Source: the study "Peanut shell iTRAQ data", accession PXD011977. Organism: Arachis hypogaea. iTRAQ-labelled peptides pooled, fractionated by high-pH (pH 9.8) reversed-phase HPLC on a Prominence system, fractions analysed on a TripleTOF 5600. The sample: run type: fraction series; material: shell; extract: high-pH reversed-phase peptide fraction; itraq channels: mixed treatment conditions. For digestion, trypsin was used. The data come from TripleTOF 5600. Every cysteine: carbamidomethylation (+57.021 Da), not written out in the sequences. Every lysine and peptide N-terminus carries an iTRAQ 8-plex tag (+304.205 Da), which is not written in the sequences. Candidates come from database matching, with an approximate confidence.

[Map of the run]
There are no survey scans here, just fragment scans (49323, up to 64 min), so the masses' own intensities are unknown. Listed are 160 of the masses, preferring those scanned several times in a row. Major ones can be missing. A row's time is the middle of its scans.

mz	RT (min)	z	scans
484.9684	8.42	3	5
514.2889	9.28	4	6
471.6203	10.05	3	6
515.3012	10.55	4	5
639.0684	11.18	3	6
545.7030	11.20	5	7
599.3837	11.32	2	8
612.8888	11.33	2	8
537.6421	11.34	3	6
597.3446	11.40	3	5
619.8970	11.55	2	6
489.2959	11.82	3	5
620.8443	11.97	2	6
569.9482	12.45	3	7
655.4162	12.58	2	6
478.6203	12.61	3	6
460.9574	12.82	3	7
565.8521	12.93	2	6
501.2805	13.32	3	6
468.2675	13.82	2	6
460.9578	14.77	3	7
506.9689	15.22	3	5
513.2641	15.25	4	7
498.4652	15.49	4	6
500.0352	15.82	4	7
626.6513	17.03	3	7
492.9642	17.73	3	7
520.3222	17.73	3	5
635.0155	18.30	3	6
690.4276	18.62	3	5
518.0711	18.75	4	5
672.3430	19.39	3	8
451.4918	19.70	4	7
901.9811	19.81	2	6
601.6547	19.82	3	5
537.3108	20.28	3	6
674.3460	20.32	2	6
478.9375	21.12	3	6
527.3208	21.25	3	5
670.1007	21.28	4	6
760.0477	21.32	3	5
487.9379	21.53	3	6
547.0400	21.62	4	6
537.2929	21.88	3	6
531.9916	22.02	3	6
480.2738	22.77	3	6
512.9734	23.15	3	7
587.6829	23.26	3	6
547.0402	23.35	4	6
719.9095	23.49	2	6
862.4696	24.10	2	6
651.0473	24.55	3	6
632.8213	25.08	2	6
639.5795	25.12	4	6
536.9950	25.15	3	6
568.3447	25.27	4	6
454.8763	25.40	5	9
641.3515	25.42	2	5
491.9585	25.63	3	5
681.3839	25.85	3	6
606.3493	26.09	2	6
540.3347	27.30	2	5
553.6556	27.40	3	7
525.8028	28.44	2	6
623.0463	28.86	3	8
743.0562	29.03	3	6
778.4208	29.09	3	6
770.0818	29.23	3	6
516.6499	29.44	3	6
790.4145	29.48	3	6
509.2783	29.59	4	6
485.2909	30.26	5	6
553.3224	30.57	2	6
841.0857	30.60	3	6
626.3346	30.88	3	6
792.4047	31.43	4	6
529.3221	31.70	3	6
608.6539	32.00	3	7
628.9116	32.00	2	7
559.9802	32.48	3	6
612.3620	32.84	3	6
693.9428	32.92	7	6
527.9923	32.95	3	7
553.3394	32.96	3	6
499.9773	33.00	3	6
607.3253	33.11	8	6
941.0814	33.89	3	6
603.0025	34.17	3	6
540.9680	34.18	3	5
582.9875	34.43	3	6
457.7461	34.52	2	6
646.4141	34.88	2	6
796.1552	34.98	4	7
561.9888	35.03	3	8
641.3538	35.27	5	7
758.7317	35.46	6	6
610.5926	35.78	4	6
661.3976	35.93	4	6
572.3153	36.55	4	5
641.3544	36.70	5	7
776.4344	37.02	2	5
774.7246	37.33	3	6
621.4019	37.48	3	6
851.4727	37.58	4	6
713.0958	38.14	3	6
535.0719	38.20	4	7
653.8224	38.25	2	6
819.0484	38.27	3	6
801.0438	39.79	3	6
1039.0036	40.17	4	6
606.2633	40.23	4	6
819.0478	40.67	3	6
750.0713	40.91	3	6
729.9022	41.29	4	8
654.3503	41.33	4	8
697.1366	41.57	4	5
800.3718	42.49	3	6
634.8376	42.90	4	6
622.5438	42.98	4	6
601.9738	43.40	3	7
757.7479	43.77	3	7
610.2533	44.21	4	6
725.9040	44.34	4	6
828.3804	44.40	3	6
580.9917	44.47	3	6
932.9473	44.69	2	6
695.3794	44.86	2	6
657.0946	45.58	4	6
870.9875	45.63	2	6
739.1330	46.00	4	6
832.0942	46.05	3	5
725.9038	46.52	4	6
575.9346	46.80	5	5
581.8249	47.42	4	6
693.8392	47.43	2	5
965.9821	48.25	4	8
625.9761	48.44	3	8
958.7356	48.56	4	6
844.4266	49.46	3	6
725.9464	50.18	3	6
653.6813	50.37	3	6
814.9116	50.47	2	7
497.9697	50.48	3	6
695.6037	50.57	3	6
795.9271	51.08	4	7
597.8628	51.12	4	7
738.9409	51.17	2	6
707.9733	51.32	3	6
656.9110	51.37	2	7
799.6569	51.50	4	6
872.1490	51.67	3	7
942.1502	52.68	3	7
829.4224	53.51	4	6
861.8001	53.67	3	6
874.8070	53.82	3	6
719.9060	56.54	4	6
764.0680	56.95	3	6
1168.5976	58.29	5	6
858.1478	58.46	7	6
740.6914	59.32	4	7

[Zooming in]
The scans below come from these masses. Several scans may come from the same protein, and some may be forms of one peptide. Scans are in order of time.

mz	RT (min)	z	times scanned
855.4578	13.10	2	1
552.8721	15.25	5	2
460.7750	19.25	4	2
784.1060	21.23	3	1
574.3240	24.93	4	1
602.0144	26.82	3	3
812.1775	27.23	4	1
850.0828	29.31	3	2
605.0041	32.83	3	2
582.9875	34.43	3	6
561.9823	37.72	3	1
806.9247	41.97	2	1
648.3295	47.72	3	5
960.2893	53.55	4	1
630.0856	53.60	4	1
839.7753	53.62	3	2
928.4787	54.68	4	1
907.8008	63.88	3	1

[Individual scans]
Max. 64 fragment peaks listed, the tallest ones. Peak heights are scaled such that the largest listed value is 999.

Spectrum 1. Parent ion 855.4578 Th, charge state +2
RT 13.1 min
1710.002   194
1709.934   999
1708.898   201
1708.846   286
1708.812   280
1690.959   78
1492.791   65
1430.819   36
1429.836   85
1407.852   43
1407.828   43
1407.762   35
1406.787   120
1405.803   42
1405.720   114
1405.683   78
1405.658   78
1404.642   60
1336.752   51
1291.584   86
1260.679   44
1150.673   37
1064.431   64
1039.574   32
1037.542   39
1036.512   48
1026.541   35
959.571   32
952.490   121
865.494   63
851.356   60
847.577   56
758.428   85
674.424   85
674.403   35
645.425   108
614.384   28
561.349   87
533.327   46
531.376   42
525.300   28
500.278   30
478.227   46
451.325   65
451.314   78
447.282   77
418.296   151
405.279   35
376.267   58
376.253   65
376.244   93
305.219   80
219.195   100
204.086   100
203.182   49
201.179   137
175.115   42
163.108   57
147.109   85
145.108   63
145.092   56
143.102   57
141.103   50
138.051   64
First choice: AANIYDSGYK 90%
From: Presequence protease 1/mitochondrial (Ahy_B09g096399, A0A444XKJ4)
Interpreted peaks:
376.253,b1
447.282,b2
451.314,y1
533.327,a3
614.384,y2
674.424,b4
758.428,y4
952.490,b6
1036.512,y6

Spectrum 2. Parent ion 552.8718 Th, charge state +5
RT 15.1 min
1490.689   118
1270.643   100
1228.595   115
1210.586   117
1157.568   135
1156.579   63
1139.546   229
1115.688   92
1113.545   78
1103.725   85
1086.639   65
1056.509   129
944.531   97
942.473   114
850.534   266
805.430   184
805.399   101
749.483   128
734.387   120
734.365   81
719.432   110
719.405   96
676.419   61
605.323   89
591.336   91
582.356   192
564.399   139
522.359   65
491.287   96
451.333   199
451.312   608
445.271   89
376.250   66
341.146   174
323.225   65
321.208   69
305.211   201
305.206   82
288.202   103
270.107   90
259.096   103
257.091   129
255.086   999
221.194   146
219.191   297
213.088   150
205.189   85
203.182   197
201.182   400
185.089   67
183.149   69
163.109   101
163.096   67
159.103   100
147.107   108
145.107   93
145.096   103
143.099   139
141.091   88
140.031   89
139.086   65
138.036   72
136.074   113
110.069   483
First choice: WNEAHGGTAFDPDNPQHMK 99%
From: NEDD8-activating enzyme E1 catalytic subunit (Ahy_A04g021258, A0A445DJR3)
Interpreted peaks:
110.069,Imm-H
305.211,tag ion
451.312,y1
491.287,b1
582.356,y2
605.323,b2
719.405,y3
734.387,b3
805.430,b4
942.473,b5
944.531,y5
1056.509,b7
1139.546,b8-18
1156.579,y7-17
1157.568,b8
1210.586,b9-18
1228.595,b9
1270.643,y8
1490.689,b11

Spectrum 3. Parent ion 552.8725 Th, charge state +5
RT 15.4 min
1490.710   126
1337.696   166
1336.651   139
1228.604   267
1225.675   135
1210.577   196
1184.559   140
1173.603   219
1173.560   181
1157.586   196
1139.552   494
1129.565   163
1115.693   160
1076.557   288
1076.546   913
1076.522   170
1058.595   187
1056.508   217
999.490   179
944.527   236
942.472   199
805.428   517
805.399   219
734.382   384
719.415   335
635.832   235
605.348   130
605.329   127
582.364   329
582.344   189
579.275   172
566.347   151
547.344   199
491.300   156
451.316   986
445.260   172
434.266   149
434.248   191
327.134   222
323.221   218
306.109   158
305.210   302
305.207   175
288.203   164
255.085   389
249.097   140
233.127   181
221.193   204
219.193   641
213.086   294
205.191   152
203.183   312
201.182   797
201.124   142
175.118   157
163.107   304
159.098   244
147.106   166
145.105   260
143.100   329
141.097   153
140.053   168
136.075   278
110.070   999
Same precursor as scan 2 and at about the same time. The peaks in common include that scan's b7, b8, b9, b11, y1, y2, y3 and y5.
First choice: WNEAHGGTAFDPDNPQHMK 99%
From: NEDD8-activating enzyme E1 catalytic subunit (Ahy_A04g021258, A0A445DJR3)
Interpreted peaks:
110.070,Imm-H
451.316,y1
491.300,b1
579.275,b8(2+)
582.364,y2
605.329,b2
635.832,y8(2+)
719.415,y3
734.382,b3
805.428,b4
942.472,b5
944.527,y5
999.490,b6
1056.508,b7
1129.565,a8
1139.552,b8-18
1157.586,b8
1173.603,y7
1210.577,b9-18
1228.604,b9
1490.710,b11

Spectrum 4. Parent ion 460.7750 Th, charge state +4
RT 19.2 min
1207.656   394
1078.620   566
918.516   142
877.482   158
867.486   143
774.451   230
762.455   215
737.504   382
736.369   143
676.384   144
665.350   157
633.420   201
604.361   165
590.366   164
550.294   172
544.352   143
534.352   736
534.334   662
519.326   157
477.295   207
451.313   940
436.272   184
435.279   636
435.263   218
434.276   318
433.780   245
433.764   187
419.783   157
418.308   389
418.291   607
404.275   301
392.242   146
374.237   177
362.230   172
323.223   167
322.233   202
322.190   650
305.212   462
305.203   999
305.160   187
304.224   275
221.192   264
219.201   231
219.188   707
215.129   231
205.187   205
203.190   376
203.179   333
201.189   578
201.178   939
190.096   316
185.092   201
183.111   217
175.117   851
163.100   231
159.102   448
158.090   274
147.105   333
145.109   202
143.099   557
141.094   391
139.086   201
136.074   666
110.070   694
First choice: KEPDEVVIFR 99%
From: AMP deaminase (Ahy_B03g062644, A0A444ZVC0)
Interpreted peaks:
158.090,y1-17
175.117,y1
305.160,y2-17
305.212,tag ion
322.190,y2
433.780,b2(2+)
435.279,y3
534.334,y4
633.420,y5
737.504,b1
762.455,y6
877.482,y7
1078.620,b4
1207.656,b5

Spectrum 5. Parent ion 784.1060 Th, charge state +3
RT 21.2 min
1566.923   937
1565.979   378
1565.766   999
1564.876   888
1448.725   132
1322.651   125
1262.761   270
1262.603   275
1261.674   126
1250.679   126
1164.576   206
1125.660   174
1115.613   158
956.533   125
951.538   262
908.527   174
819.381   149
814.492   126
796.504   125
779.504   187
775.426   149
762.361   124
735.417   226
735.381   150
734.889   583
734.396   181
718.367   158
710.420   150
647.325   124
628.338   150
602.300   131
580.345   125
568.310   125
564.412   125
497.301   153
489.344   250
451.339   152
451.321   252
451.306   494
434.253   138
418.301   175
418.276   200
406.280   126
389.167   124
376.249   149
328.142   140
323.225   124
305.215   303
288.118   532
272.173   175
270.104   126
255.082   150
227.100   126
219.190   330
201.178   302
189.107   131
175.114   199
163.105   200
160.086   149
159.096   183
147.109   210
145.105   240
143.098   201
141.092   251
First choice: IHLQTLDESTENTIK 90%
From: Endoplasmic reticulum vesicle transporter C-terminal domain-containing protein (Ahy_A07g030993, A0A445C2I0)
Interpreted peaks:
305.215,tag ion
418.301,b1
451.321,y1
497.301,b6-17(2+)
564.412,y2
779.504,y4
796.504,b4
908.527,y5
1125.660,b7
1322.651,y9-18

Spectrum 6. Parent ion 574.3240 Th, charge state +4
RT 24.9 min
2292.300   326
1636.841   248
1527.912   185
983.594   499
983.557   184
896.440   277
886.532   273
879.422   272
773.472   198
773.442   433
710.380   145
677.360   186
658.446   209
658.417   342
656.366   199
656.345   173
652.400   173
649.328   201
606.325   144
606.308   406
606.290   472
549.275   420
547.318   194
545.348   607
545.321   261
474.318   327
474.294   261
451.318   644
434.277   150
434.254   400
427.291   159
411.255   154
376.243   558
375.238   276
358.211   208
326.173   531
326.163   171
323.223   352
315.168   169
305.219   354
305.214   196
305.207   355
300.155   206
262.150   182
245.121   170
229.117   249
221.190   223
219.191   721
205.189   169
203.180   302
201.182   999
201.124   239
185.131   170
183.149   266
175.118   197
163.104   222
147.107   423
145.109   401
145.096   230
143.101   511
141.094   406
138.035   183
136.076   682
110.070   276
First choice: EDGASDKPLDIAVLSR 99%
From: non-specific serine/threonine protein kinase (Ahy_A05g024677, A0A445D743)
Interpreted peaks:
175.118,y1
245.121,y2-17
262.150,y2
300.155,int. DIA
305.214,tag ion
358.211,y3-17
375.238,y3
434.254,b1
545.348,y5
549.275,b2
606.308,b3
656.345,b7(2+)
658.417,y6
773.442,y7
886.532,y8
983.594,y9
1636.841,b10

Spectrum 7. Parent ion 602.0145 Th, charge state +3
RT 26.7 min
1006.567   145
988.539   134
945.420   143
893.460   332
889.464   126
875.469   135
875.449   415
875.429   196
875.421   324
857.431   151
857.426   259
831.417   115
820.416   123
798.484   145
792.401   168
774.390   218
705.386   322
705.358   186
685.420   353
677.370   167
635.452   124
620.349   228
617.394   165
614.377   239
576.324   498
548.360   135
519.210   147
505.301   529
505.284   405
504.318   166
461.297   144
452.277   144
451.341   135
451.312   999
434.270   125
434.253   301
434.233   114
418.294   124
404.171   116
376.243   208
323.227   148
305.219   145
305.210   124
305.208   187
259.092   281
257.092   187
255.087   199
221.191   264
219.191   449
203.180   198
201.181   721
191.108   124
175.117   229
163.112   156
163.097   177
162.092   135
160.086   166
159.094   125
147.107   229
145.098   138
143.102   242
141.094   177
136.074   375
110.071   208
First choice: EAAESTLLAYK 99%
From: 14-3-3 domain-containing protein (Ahy_A04g017085, A0A445D9X7)
Interpreted peaks:
136.074,Imm-Y
305.210,tag ion
434.253,b1
451.312,y1
505.284,b2
576.324,b3
614.377,y2
677.370,y10-17(2+)
685.420,y3
705.386,b4
774.390,b5-18
792.401,b5
798.484,y4
875.449,b6-18
893.460,b6
988.539,b7-18

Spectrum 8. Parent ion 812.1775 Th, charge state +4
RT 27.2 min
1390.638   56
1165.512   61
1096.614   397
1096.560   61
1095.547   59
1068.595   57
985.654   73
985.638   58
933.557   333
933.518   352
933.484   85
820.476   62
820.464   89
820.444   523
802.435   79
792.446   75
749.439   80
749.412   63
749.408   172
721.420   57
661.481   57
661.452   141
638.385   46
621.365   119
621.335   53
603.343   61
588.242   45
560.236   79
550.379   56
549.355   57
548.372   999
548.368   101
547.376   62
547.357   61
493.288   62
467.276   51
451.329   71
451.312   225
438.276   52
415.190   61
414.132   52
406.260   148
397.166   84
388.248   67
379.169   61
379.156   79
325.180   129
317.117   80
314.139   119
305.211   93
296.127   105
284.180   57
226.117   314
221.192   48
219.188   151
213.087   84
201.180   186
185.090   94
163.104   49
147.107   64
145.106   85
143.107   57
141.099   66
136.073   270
First choice: TSQQALYPDTTYGVDSGGDPQVIPK 90%
From: Presequence protease 1/mitochondrial (Ahy_B09g096399, A0A444XKJ4)
Interpreted peaks:
185.090,int. PD-28
213.087,int. PD
226.117,int. PQ
305.211,tag ion
406.260,b1
415.190,int. SQQA
451.312,y1
493.288,b2
548.372,y2
603.343,b3-18
661.452,y3
749.408,b4
749.412,y12-18(2+)
792.446,a5
802.435,b5-18
820.444,b5
933.518,b6
985.638,y6
1068.595,a7
1096.614,b7

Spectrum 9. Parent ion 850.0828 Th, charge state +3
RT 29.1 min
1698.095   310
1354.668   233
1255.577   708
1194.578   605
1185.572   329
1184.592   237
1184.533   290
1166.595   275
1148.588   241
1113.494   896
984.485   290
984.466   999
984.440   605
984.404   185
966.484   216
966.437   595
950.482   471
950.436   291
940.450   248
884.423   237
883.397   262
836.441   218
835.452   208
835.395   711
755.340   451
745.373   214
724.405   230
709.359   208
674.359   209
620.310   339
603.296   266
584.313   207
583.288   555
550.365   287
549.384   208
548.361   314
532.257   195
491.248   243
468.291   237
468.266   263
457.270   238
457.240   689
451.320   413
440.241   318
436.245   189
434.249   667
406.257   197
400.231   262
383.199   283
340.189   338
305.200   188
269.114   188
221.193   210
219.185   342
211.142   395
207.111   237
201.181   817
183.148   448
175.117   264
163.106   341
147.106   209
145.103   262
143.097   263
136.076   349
First choice: YN[Deamidated]GN[Deamidated]QTPLVAAYDSQYGPQR 95%
From: Cupin type-1 domain-containing protein (Ahy_B02g058604, A0A445AEY9)
Interpreted peaks:
136.076,Imm-Y
175.117,y1
383.199,y3-17
400.231,y3
603.296,y5-17
620.310,y5
755.340,b4
835.395,y7
883.397,b5
950.436,y8
966.437,b6-18
984.466,b6
1113.494,y9
1166.595,a8
1184.533,y10
1194.578,b8
1255.577,y11

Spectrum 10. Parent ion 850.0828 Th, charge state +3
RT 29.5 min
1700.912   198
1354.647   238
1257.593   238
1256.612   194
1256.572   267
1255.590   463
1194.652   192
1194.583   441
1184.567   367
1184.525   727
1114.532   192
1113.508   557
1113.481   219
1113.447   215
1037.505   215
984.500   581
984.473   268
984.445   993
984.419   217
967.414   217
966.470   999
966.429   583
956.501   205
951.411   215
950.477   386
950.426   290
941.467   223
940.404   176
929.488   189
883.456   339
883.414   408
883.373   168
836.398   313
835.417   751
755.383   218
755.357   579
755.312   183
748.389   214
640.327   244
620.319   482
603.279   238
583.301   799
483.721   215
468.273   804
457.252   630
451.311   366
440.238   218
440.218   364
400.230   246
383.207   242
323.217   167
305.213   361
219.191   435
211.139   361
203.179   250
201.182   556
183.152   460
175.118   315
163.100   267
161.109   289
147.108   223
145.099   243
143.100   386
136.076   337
The same precursor as scan 9 and at about the same time. The peaks in common include scan 9's b8, y1, y3, y5, y8, y9, y10 and y11.
First choice: YN[Deamidated]GN[Deamidated]QTPLVAAYDSQYGPQR 98%
From: Cupin type-1 domain-containing protein (Ahy_B02g058604, A0A445AEY9)
Interpreted peaks:
136.076,Imm-Y
175.118,y1
305.213,tag ion
383.207,y3-17
400.230,y3
440.218,y4-17
457.252,y4
468.273,b1
583.301,b2
603.279,y5-17
620.319,y5
640.327,b3
748.389,y6
755.357,b4
835.417,y7
883.414,b5
950.426,y8
966.429,b6-18
967.414,b6-17
984.445,b6
1113.508,y9
1184.525,y10
1194.583,b8
1255.590,y11
1354.647,y12

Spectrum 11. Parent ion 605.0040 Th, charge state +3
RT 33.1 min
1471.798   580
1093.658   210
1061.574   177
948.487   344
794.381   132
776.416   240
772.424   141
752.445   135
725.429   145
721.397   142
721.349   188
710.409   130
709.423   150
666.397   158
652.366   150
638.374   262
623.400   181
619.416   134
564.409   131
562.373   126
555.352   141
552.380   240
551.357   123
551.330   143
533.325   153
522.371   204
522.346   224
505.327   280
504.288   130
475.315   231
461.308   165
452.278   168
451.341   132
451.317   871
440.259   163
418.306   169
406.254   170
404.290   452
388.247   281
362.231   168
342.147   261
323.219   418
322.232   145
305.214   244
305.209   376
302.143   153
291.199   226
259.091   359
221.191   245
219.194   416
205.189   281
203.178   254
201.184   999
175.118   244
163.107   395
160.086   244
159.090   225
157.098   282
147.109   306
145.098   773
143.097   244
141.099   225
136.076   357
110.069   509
First choice: WDDVAGLTEAK 40%
From: Katanin p60 ATPase-containing subunit A1 (KATNA1, A0A445CIK0), if the peptide is right
Interpreted peaks:
159.090,Imm-W
305.214,tag ion
451.317,y1
505.327,y2-17
522.346,y2
721.349,b3
752.445,y4
948.487,b6
1061.574,b7

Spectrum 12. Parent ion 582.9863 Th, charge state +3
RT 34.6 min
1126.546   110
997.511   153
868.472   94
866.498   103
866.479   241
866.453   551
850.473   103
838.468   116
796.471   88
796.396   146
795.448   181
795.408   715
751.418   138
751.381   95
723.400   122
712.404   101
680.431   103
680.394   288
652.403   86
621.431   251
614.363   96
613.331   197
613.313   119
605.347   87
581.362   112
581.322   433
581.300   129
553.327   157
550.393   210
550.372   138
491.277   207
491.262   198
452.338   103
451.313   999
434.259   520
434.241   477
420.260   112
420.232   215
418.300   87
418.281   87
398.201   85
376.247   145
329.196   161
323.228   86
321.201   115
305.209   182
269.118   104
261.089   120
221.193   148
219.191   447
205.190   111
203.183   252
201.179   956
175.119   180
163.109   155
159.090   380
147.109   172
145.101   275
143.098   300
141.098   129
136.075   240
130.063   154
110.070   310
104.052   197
First choice: EFVDAMEAVK 99%
From: Presequence protease 1/mitochondrial (Ahy_B09g096399, A0A444XKJ4)
Interpreted peaks:
104.052,Imm-M
434.259,b1
451.313,y1
550.393,y2
553.327,a2
581.322,b2
621.431,y3
652.403,a3
680.394,b3
795.408,b4
838.468,a5
866.453,b5
997.511,b6
1126.546,b7

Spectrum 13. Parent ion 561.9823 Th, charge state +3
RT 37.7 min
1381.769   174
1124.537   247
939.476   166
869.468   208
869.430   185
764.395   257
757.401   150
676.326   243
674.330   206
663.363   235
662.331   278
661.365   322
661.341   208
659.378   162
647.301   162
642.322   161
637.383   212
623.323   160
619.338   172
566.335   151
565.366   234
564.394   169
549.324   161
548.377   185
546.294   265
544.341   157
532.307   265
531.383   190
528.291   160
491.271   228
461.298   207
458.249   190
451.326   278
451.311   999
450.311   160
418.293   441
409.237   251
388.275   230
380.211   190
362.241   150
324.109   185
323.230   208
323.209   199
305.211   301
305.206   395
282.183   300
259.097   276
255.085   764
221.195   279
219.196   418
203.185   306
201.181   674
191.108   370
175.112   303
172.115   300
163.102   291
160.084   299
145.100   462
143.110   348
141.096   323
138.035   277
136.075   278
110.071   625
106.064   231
First choice: LINDEGTADK 30%; or LLNDEGTADK 30%
The I/L forms fit the peaks equally well.
From: EF-hand domain-containing protein (Ahy_B08g092678, A0A444Y4H2), if the peptide is right
Interpreted peaks, taking the likeliest candidate:
305.211,tag ion
418.293,b1
451.311,y1
531.383,b2
549.324,y2-17
566.335,y2
637.383,y3

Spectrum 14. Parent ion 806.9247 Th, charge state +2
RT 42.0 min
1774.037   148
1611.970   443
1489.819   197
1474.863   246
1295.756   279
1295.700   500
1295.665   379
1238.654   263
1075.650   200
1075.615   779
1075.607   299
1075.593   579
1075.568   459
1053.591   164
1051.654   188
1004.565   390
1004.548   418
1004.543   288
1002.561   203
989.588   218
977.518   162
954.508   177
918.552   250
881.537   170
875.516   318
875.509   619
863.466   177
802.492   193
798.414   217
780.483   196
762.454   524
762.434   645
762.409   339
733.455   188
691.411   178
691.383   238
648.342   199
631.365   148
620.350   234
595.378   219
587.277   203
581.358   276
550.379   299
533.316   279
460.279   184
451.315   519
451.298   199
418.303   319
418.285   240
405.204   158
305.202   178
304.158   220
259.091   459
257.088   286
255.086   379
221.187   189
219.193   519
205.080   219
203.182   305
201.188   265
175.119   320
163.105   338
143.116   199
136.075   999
First choice: LTGDALEAYGIAD 99%
From: N-acetyltransferase domain-containing protein (Ahy_B10g102080, A0A444X155)
Interpreted peaks:
136.075,Imm-Y
205.080,y2
418.303,b1
691.383,b4
762.434,b5
798.414,prec-17(2+)
875.516,b6
1004.565,b7
1075.593,b8
1238.654,b9
1295.665,b10

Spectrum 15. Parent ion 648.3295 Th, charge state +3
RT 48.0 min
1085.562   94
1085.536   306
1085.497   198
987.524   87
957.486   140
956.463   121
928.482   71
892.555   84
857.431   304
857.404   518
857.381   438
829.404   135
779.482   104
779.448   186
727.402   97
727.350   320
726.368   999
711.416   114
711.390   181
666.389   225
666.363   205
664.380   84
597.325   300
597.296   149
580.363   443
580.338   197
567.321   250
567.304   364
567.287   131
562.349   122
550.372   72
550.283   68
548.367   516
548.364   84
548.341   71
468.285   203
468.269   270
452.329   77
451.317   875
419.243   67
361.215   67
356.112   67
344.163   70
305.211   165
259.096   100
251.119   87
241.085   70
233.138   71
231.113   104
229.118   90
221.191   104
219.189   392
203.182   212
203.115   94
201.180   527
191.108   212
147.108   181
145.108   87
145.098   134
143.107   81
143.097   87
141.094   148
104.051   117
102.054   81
First choice: YEEMVEFMEK 90%
From: 14-3-3 domain-containing protein (Ahy_A04g017085, A0A445D9X7)
Interpreted peaks:
102.054,Imm-E
104.051,Imm-M
305.211,tag ion
451.317,y1
468.269,b1
562.349,y2-18
580.363,y2
597.325,b2
711.390,y3
726.368,b3
829.404,a4
857.404,b4
956.463,b5
987.524,y5
1085.497,b6

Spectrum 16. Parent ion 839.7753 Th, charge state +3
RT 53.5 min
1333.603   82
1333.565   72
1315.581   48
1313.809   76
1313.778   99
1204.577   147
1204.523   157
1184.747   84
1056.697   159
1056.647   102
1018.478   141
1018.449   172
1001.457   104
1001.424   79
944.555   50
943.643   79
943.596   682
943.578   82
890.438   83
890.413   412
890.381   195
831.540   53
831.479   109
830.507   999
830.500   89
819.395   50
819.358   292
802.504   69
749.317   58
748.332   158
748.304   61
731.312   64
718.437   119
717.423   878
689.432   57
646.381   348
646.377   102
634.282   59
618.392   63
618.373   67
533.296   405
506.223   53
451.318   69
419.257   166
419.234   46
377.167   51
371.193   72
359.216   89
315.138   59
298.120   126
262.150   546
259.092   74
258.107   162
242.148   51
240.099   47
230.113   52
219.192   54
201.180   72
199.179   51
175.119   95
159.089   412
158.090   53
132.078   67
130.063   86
First choice: NNLALLLQEWQAANQEDSR 99%
From: GH18 domain-containing protein (Ahy_A01g001338, A0A445EMV1)
Interpreted peaks:
158.090,y1-17
159.089,Imm-W
175.119,y1
230.113,int. QE-28
240.099,int. QE-18
242.148,int. LQ
258.107,int. QE
262.150,y2
371.193,int. LQE
419.257,b1
506.223,y4
533.296,b2
618.392,a3
634.282,y5
646.381,b3
717.423,b4
731.312,y12(2+)
748.332,y6
802.504,a5
819.358,y7
830.507,b5
890.381,y8
943.596,b6
1001.424,y9-17
1018.449,y9
1184.747,b8
1204.523,y10
1313.778,b9
1315.581,y11-18
1333.565,y11

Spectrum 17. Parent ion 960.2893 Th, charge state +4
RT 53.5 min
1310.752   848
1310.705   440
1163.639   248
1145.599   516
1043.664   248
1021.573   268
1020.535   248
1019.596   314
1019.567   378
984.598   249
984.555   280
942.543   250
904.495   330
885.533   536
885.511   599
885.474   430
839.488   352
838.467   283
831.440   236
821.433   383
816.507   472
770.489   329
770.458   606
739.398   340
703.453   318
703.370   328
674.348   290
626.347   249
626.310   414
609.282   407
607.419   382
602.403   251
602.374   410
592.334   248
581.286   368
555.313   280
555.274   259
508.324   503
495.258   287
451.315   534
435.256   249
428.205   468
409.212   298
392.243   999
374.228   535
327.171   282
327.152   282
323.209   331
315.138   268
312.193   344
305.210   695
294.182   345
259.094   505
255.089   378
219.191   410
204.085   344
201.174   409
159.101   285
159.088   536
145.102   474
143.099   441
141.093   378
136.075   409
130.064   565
First choice: SPITTTNWSATLPLTNEAIVIPTQVN[Deamidated]YVGK 85%
From: Presequence protease 1/mitochondrial (Ahy_B09g096399, A0A444XKJ4)
Interpreted peaks:
136.075,Imm-Y
159.088,Imm-W
305.210,tag ion
392.243,b1
451.315,y1
555.274,int. PLTNE
602.374,b3
607.419,y3
626.310,int. PLTNEA
770.458,y4
885.511,y5
984.555,y6
1019.567,b7
1310.705,y9

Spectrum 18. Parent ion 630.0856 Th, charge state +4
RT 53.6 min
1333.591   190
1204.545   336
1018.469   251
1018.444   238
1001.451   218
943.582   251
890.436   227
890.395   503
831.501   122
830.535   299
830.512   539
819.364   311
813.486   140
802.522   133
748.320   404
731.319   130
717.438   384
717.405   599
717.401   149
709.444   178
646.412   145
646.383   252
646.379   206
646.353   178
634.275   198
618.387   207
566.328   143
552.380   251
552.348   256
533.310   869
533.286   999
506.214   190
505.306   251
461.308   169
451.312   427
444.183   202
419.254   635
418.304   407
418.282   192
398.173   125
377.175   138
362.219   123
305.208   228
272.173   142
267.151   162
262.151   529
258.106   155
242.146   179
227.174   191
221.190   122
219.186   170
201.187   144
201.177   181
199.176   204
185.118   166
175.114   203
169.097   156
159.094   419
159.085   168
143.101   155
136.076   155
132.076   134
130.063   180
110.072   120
Same neutral mass as scan 16, in a different charge state and at about the same time. Shared peaks include that scan's y5, y6, y7, y8, y9, y10, y11 and y12(2+).
First choice: NNLALLLQEWQAANQEDSR 99%
From: GH18 domain-containing protein (Ahy_A01g001338, A0A445EMV1)
Interpreted peaks:
159.094,Imm-W
262.151,y2
377.175,y3
419.254,b1
444.183,int. QEW
505.306,a2
506.214,y4
618.387,a3
634.275,y5
646.383,b3
731.319,y12(2+)
748.320,y6
813.486,b5-17
819.364,y7
830.512,b5
890.395,y8
943.582,b6
1018.444,y9
1204.545,y10
1333.591,y11

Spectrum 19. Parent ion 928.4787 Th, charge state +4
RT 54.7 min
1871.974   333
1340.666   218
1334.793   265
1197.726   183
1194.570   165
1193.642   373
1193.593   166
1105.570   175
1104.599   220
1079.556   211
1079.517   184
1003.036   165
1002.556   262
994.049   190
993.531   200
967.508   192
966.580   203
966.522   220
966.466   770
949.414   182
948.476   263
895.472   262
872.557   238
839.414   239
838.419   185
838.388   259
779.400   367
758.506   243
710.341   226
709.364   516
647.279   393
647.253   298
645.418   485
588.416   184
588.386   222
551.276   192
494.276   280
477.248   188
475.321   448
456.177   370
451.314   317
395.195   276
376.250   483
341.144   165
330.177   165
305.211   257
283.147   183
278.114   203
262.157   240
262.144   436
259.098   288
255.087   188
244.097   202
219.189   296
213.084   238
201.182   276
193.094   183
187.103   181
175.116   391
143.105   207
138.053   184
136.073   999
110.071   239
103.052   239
First choice: AVLGIGGPLDHPDQN[Deamidated]TLFGYFNIQESQVGYR 75%; or AVLGIGGPLDHPDQ[Deamidated]NTLFGYFNIQESQVGYR 15%; or AVLGIGGPLDHPDQNTLFGYFNIQESQVGYR isolated at M+1 5%
From: Uncharacterized protein (Ahy_A05g023778, A0A445D4D6)
Interpreted peaks, taking the likeliest candidate:
110.071,Imm-H
136.073,Imm-Y
175.116,y1
376.250,b1
456.177,int. PDQN[Deamidated]
475.321,b2
477.248,y4-17
494.276,y4
645.418,b4
709.364,y6
758.506,b5
838.419,y7
872.557,b7
895.472,b15(2+)
966.466,y8
993.531,b17-18(2+)
1002.556,b17(2+)
1079.517,y29(3+)
1079.556,y9
1104.599,b19(2+)
1193.593,y10
1197.726,b10
1334.793,b11
1340.666,y11

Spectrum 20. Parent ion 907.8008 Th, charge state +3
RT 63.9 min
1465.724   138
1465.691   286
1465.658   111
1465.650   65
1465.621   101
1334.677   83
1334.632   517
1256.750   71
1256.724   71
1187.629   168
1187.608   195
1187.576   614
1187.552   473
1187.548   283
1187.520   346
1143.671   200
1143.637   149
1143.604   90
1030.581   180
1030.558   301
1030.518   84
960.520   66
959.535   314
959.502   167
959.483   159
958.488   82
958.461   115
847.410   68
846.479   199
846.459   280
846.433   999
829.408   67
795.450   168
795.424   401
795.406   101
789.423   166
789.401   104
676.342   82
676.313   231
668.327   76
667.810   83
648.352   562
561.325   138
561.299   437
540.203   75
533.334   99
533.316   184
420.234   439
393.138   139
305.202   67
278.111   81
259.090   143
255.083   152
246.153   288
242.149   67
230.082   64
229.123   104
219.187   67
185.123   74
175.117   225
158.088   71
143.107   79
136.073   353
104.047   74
First choice: DIDFYNDFMIIALGLDSVEAR 99%
From: NEDD8-activating enzyme E1 catalytic subunit (Ahy_A04g021258, A0A445DJR3)
Interpreted peaks:
136.073,Imm-Y
175.117,y1
229.123,y4-17(2+)
242.149,int. ALG
246.153,y2
278.111,int. YN
393.138,int. YND
420.234,b1
533.316,b2
561.299,y5
648.352,b3
676.313,y6
789.401,y7
795.424,b4
829.408,y8-17
846.433,y8
958.488,b5
959.502,y9
1030.558,y10
1143.637,y11
1187.552,b7
1256.724,y12
1334.632,b8
1465.658,b9

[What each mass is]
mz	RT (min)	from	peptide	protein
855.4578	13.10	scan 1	AANIYDSGYK	Presequence protease 1/mitochondrial (A0A444XKJ4)
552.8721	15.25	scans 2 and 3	WNEAHGGTAFDPDNPQHMK	NEDD8-activating enzyme E1 catalytic subunit (A0A445DJR3)
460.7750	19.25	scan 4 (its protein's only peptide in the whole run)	KEPDEVVIFR	AMP deaminase (A0A444ZVC0) (rests on one peptide)
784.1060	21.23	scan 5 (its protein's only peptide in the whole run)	IHLQTLDESTENTIK	Endoplasmic reticulum vesicle transporter C-terminal domain-containing protein (A0A445C2I0) (rests on one peptide)
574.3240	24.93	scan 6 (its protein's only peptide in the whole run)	EDGASDKPLDIAVLSR	non-specific serine/threonine protein kinase (A0A445D743) (rests on one peptide)
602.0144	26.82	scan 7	EAAESTLLAYK	14-3-3 domain-containing protein (A0A445D9X7)
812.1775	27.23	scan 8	TSQQALYPDTTYGVDSGGDPQVIPK	Presequence protease 1/mitochondrial (A0A444XKJ4)
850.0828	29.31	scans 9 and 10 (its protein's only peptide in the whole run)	YN[Deamidated]GN[Deamidated]QTPLVAAYDSQYGPQR	Cupin type-1 domain-containing protein (A0A445AEY9) (rests on one peptide)
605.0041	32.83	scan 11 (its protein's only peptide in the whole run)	WDDVAGLTEAK (only a guess)	KATNA1, if the peptide is right (rests on one peptide)
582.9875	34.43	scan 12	EFVDAMEAVK	Presequence protease 1/mitochondrial (A0A444XKJ4)
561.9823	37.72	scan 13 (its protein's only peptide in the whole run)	LINDEGTADK (only a guess)	EF-hand domain-containing protein (A0A444Y4H2), if the peptide is right (rests on one peptide)
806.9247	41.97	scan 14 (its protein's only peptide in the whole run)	LTGDALEAYGIAD	N-acetyltransferase domain-containing protein (A0A444X155) (rests on one peptide)
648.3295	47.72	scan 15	YEEMVEFMEK	14-3-3 domain-containing protein (A0A445D9X7)
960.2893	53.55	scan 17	SPITTTNWSATLPLTNEAIVIPTQVN[Deamidated]YVGK	Presequence protease 1/mitochondrial (A0A444XKJ4)
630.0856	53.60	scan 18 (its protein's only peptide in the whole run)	NNLALLLQEWQAANQEDSR	GH18 domain-containing protein (A0A445EMV1) (rests on one peptide)
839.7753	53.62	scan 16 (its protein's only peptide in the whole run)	NNLALLLQEWQAANQEDSR	GH18 domain-containing protein (A0A445EMV1) (rests on one peptide)
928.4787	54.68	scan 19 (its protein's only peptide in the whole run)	AVLGIGGPLDHPDQN[Deamidated]TLFGYFNIQESQVGYR (modification uncertain)	Uncharacterized protein (A0A445D4D6) (rests on one peptide)
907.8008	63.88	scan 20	DIDFYNDFMIIALGLDSVEAR	NEDD8-activating enzyme E1 catalytic subunit (A0A445DJR3)

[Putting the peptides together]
- Scans 1, 8, 12 and 17: 4 peptides of Presequence protease 1/mitochondrial (Ahy_B09g096399, A0A444XKJ4). These scans cover residues 282-306, 877-916 and 1045-1054 of its 1085 residues.
- Scans 2, 3 and 20: 2 peptides of NEDD8-activating enzyme E1 catalytic subunit (Ahy_A04g021258, A0A445DJR3). These scans cover residues 126-146 and 244-262 of its 461 residues.
- Scans 7 and 15: 2 peptides of 14-3-3 domain-containing protein (Ahy_A04g017085, A0A445D9X7). These scans cover residues 22-31 and 147-157 of its 249 residues.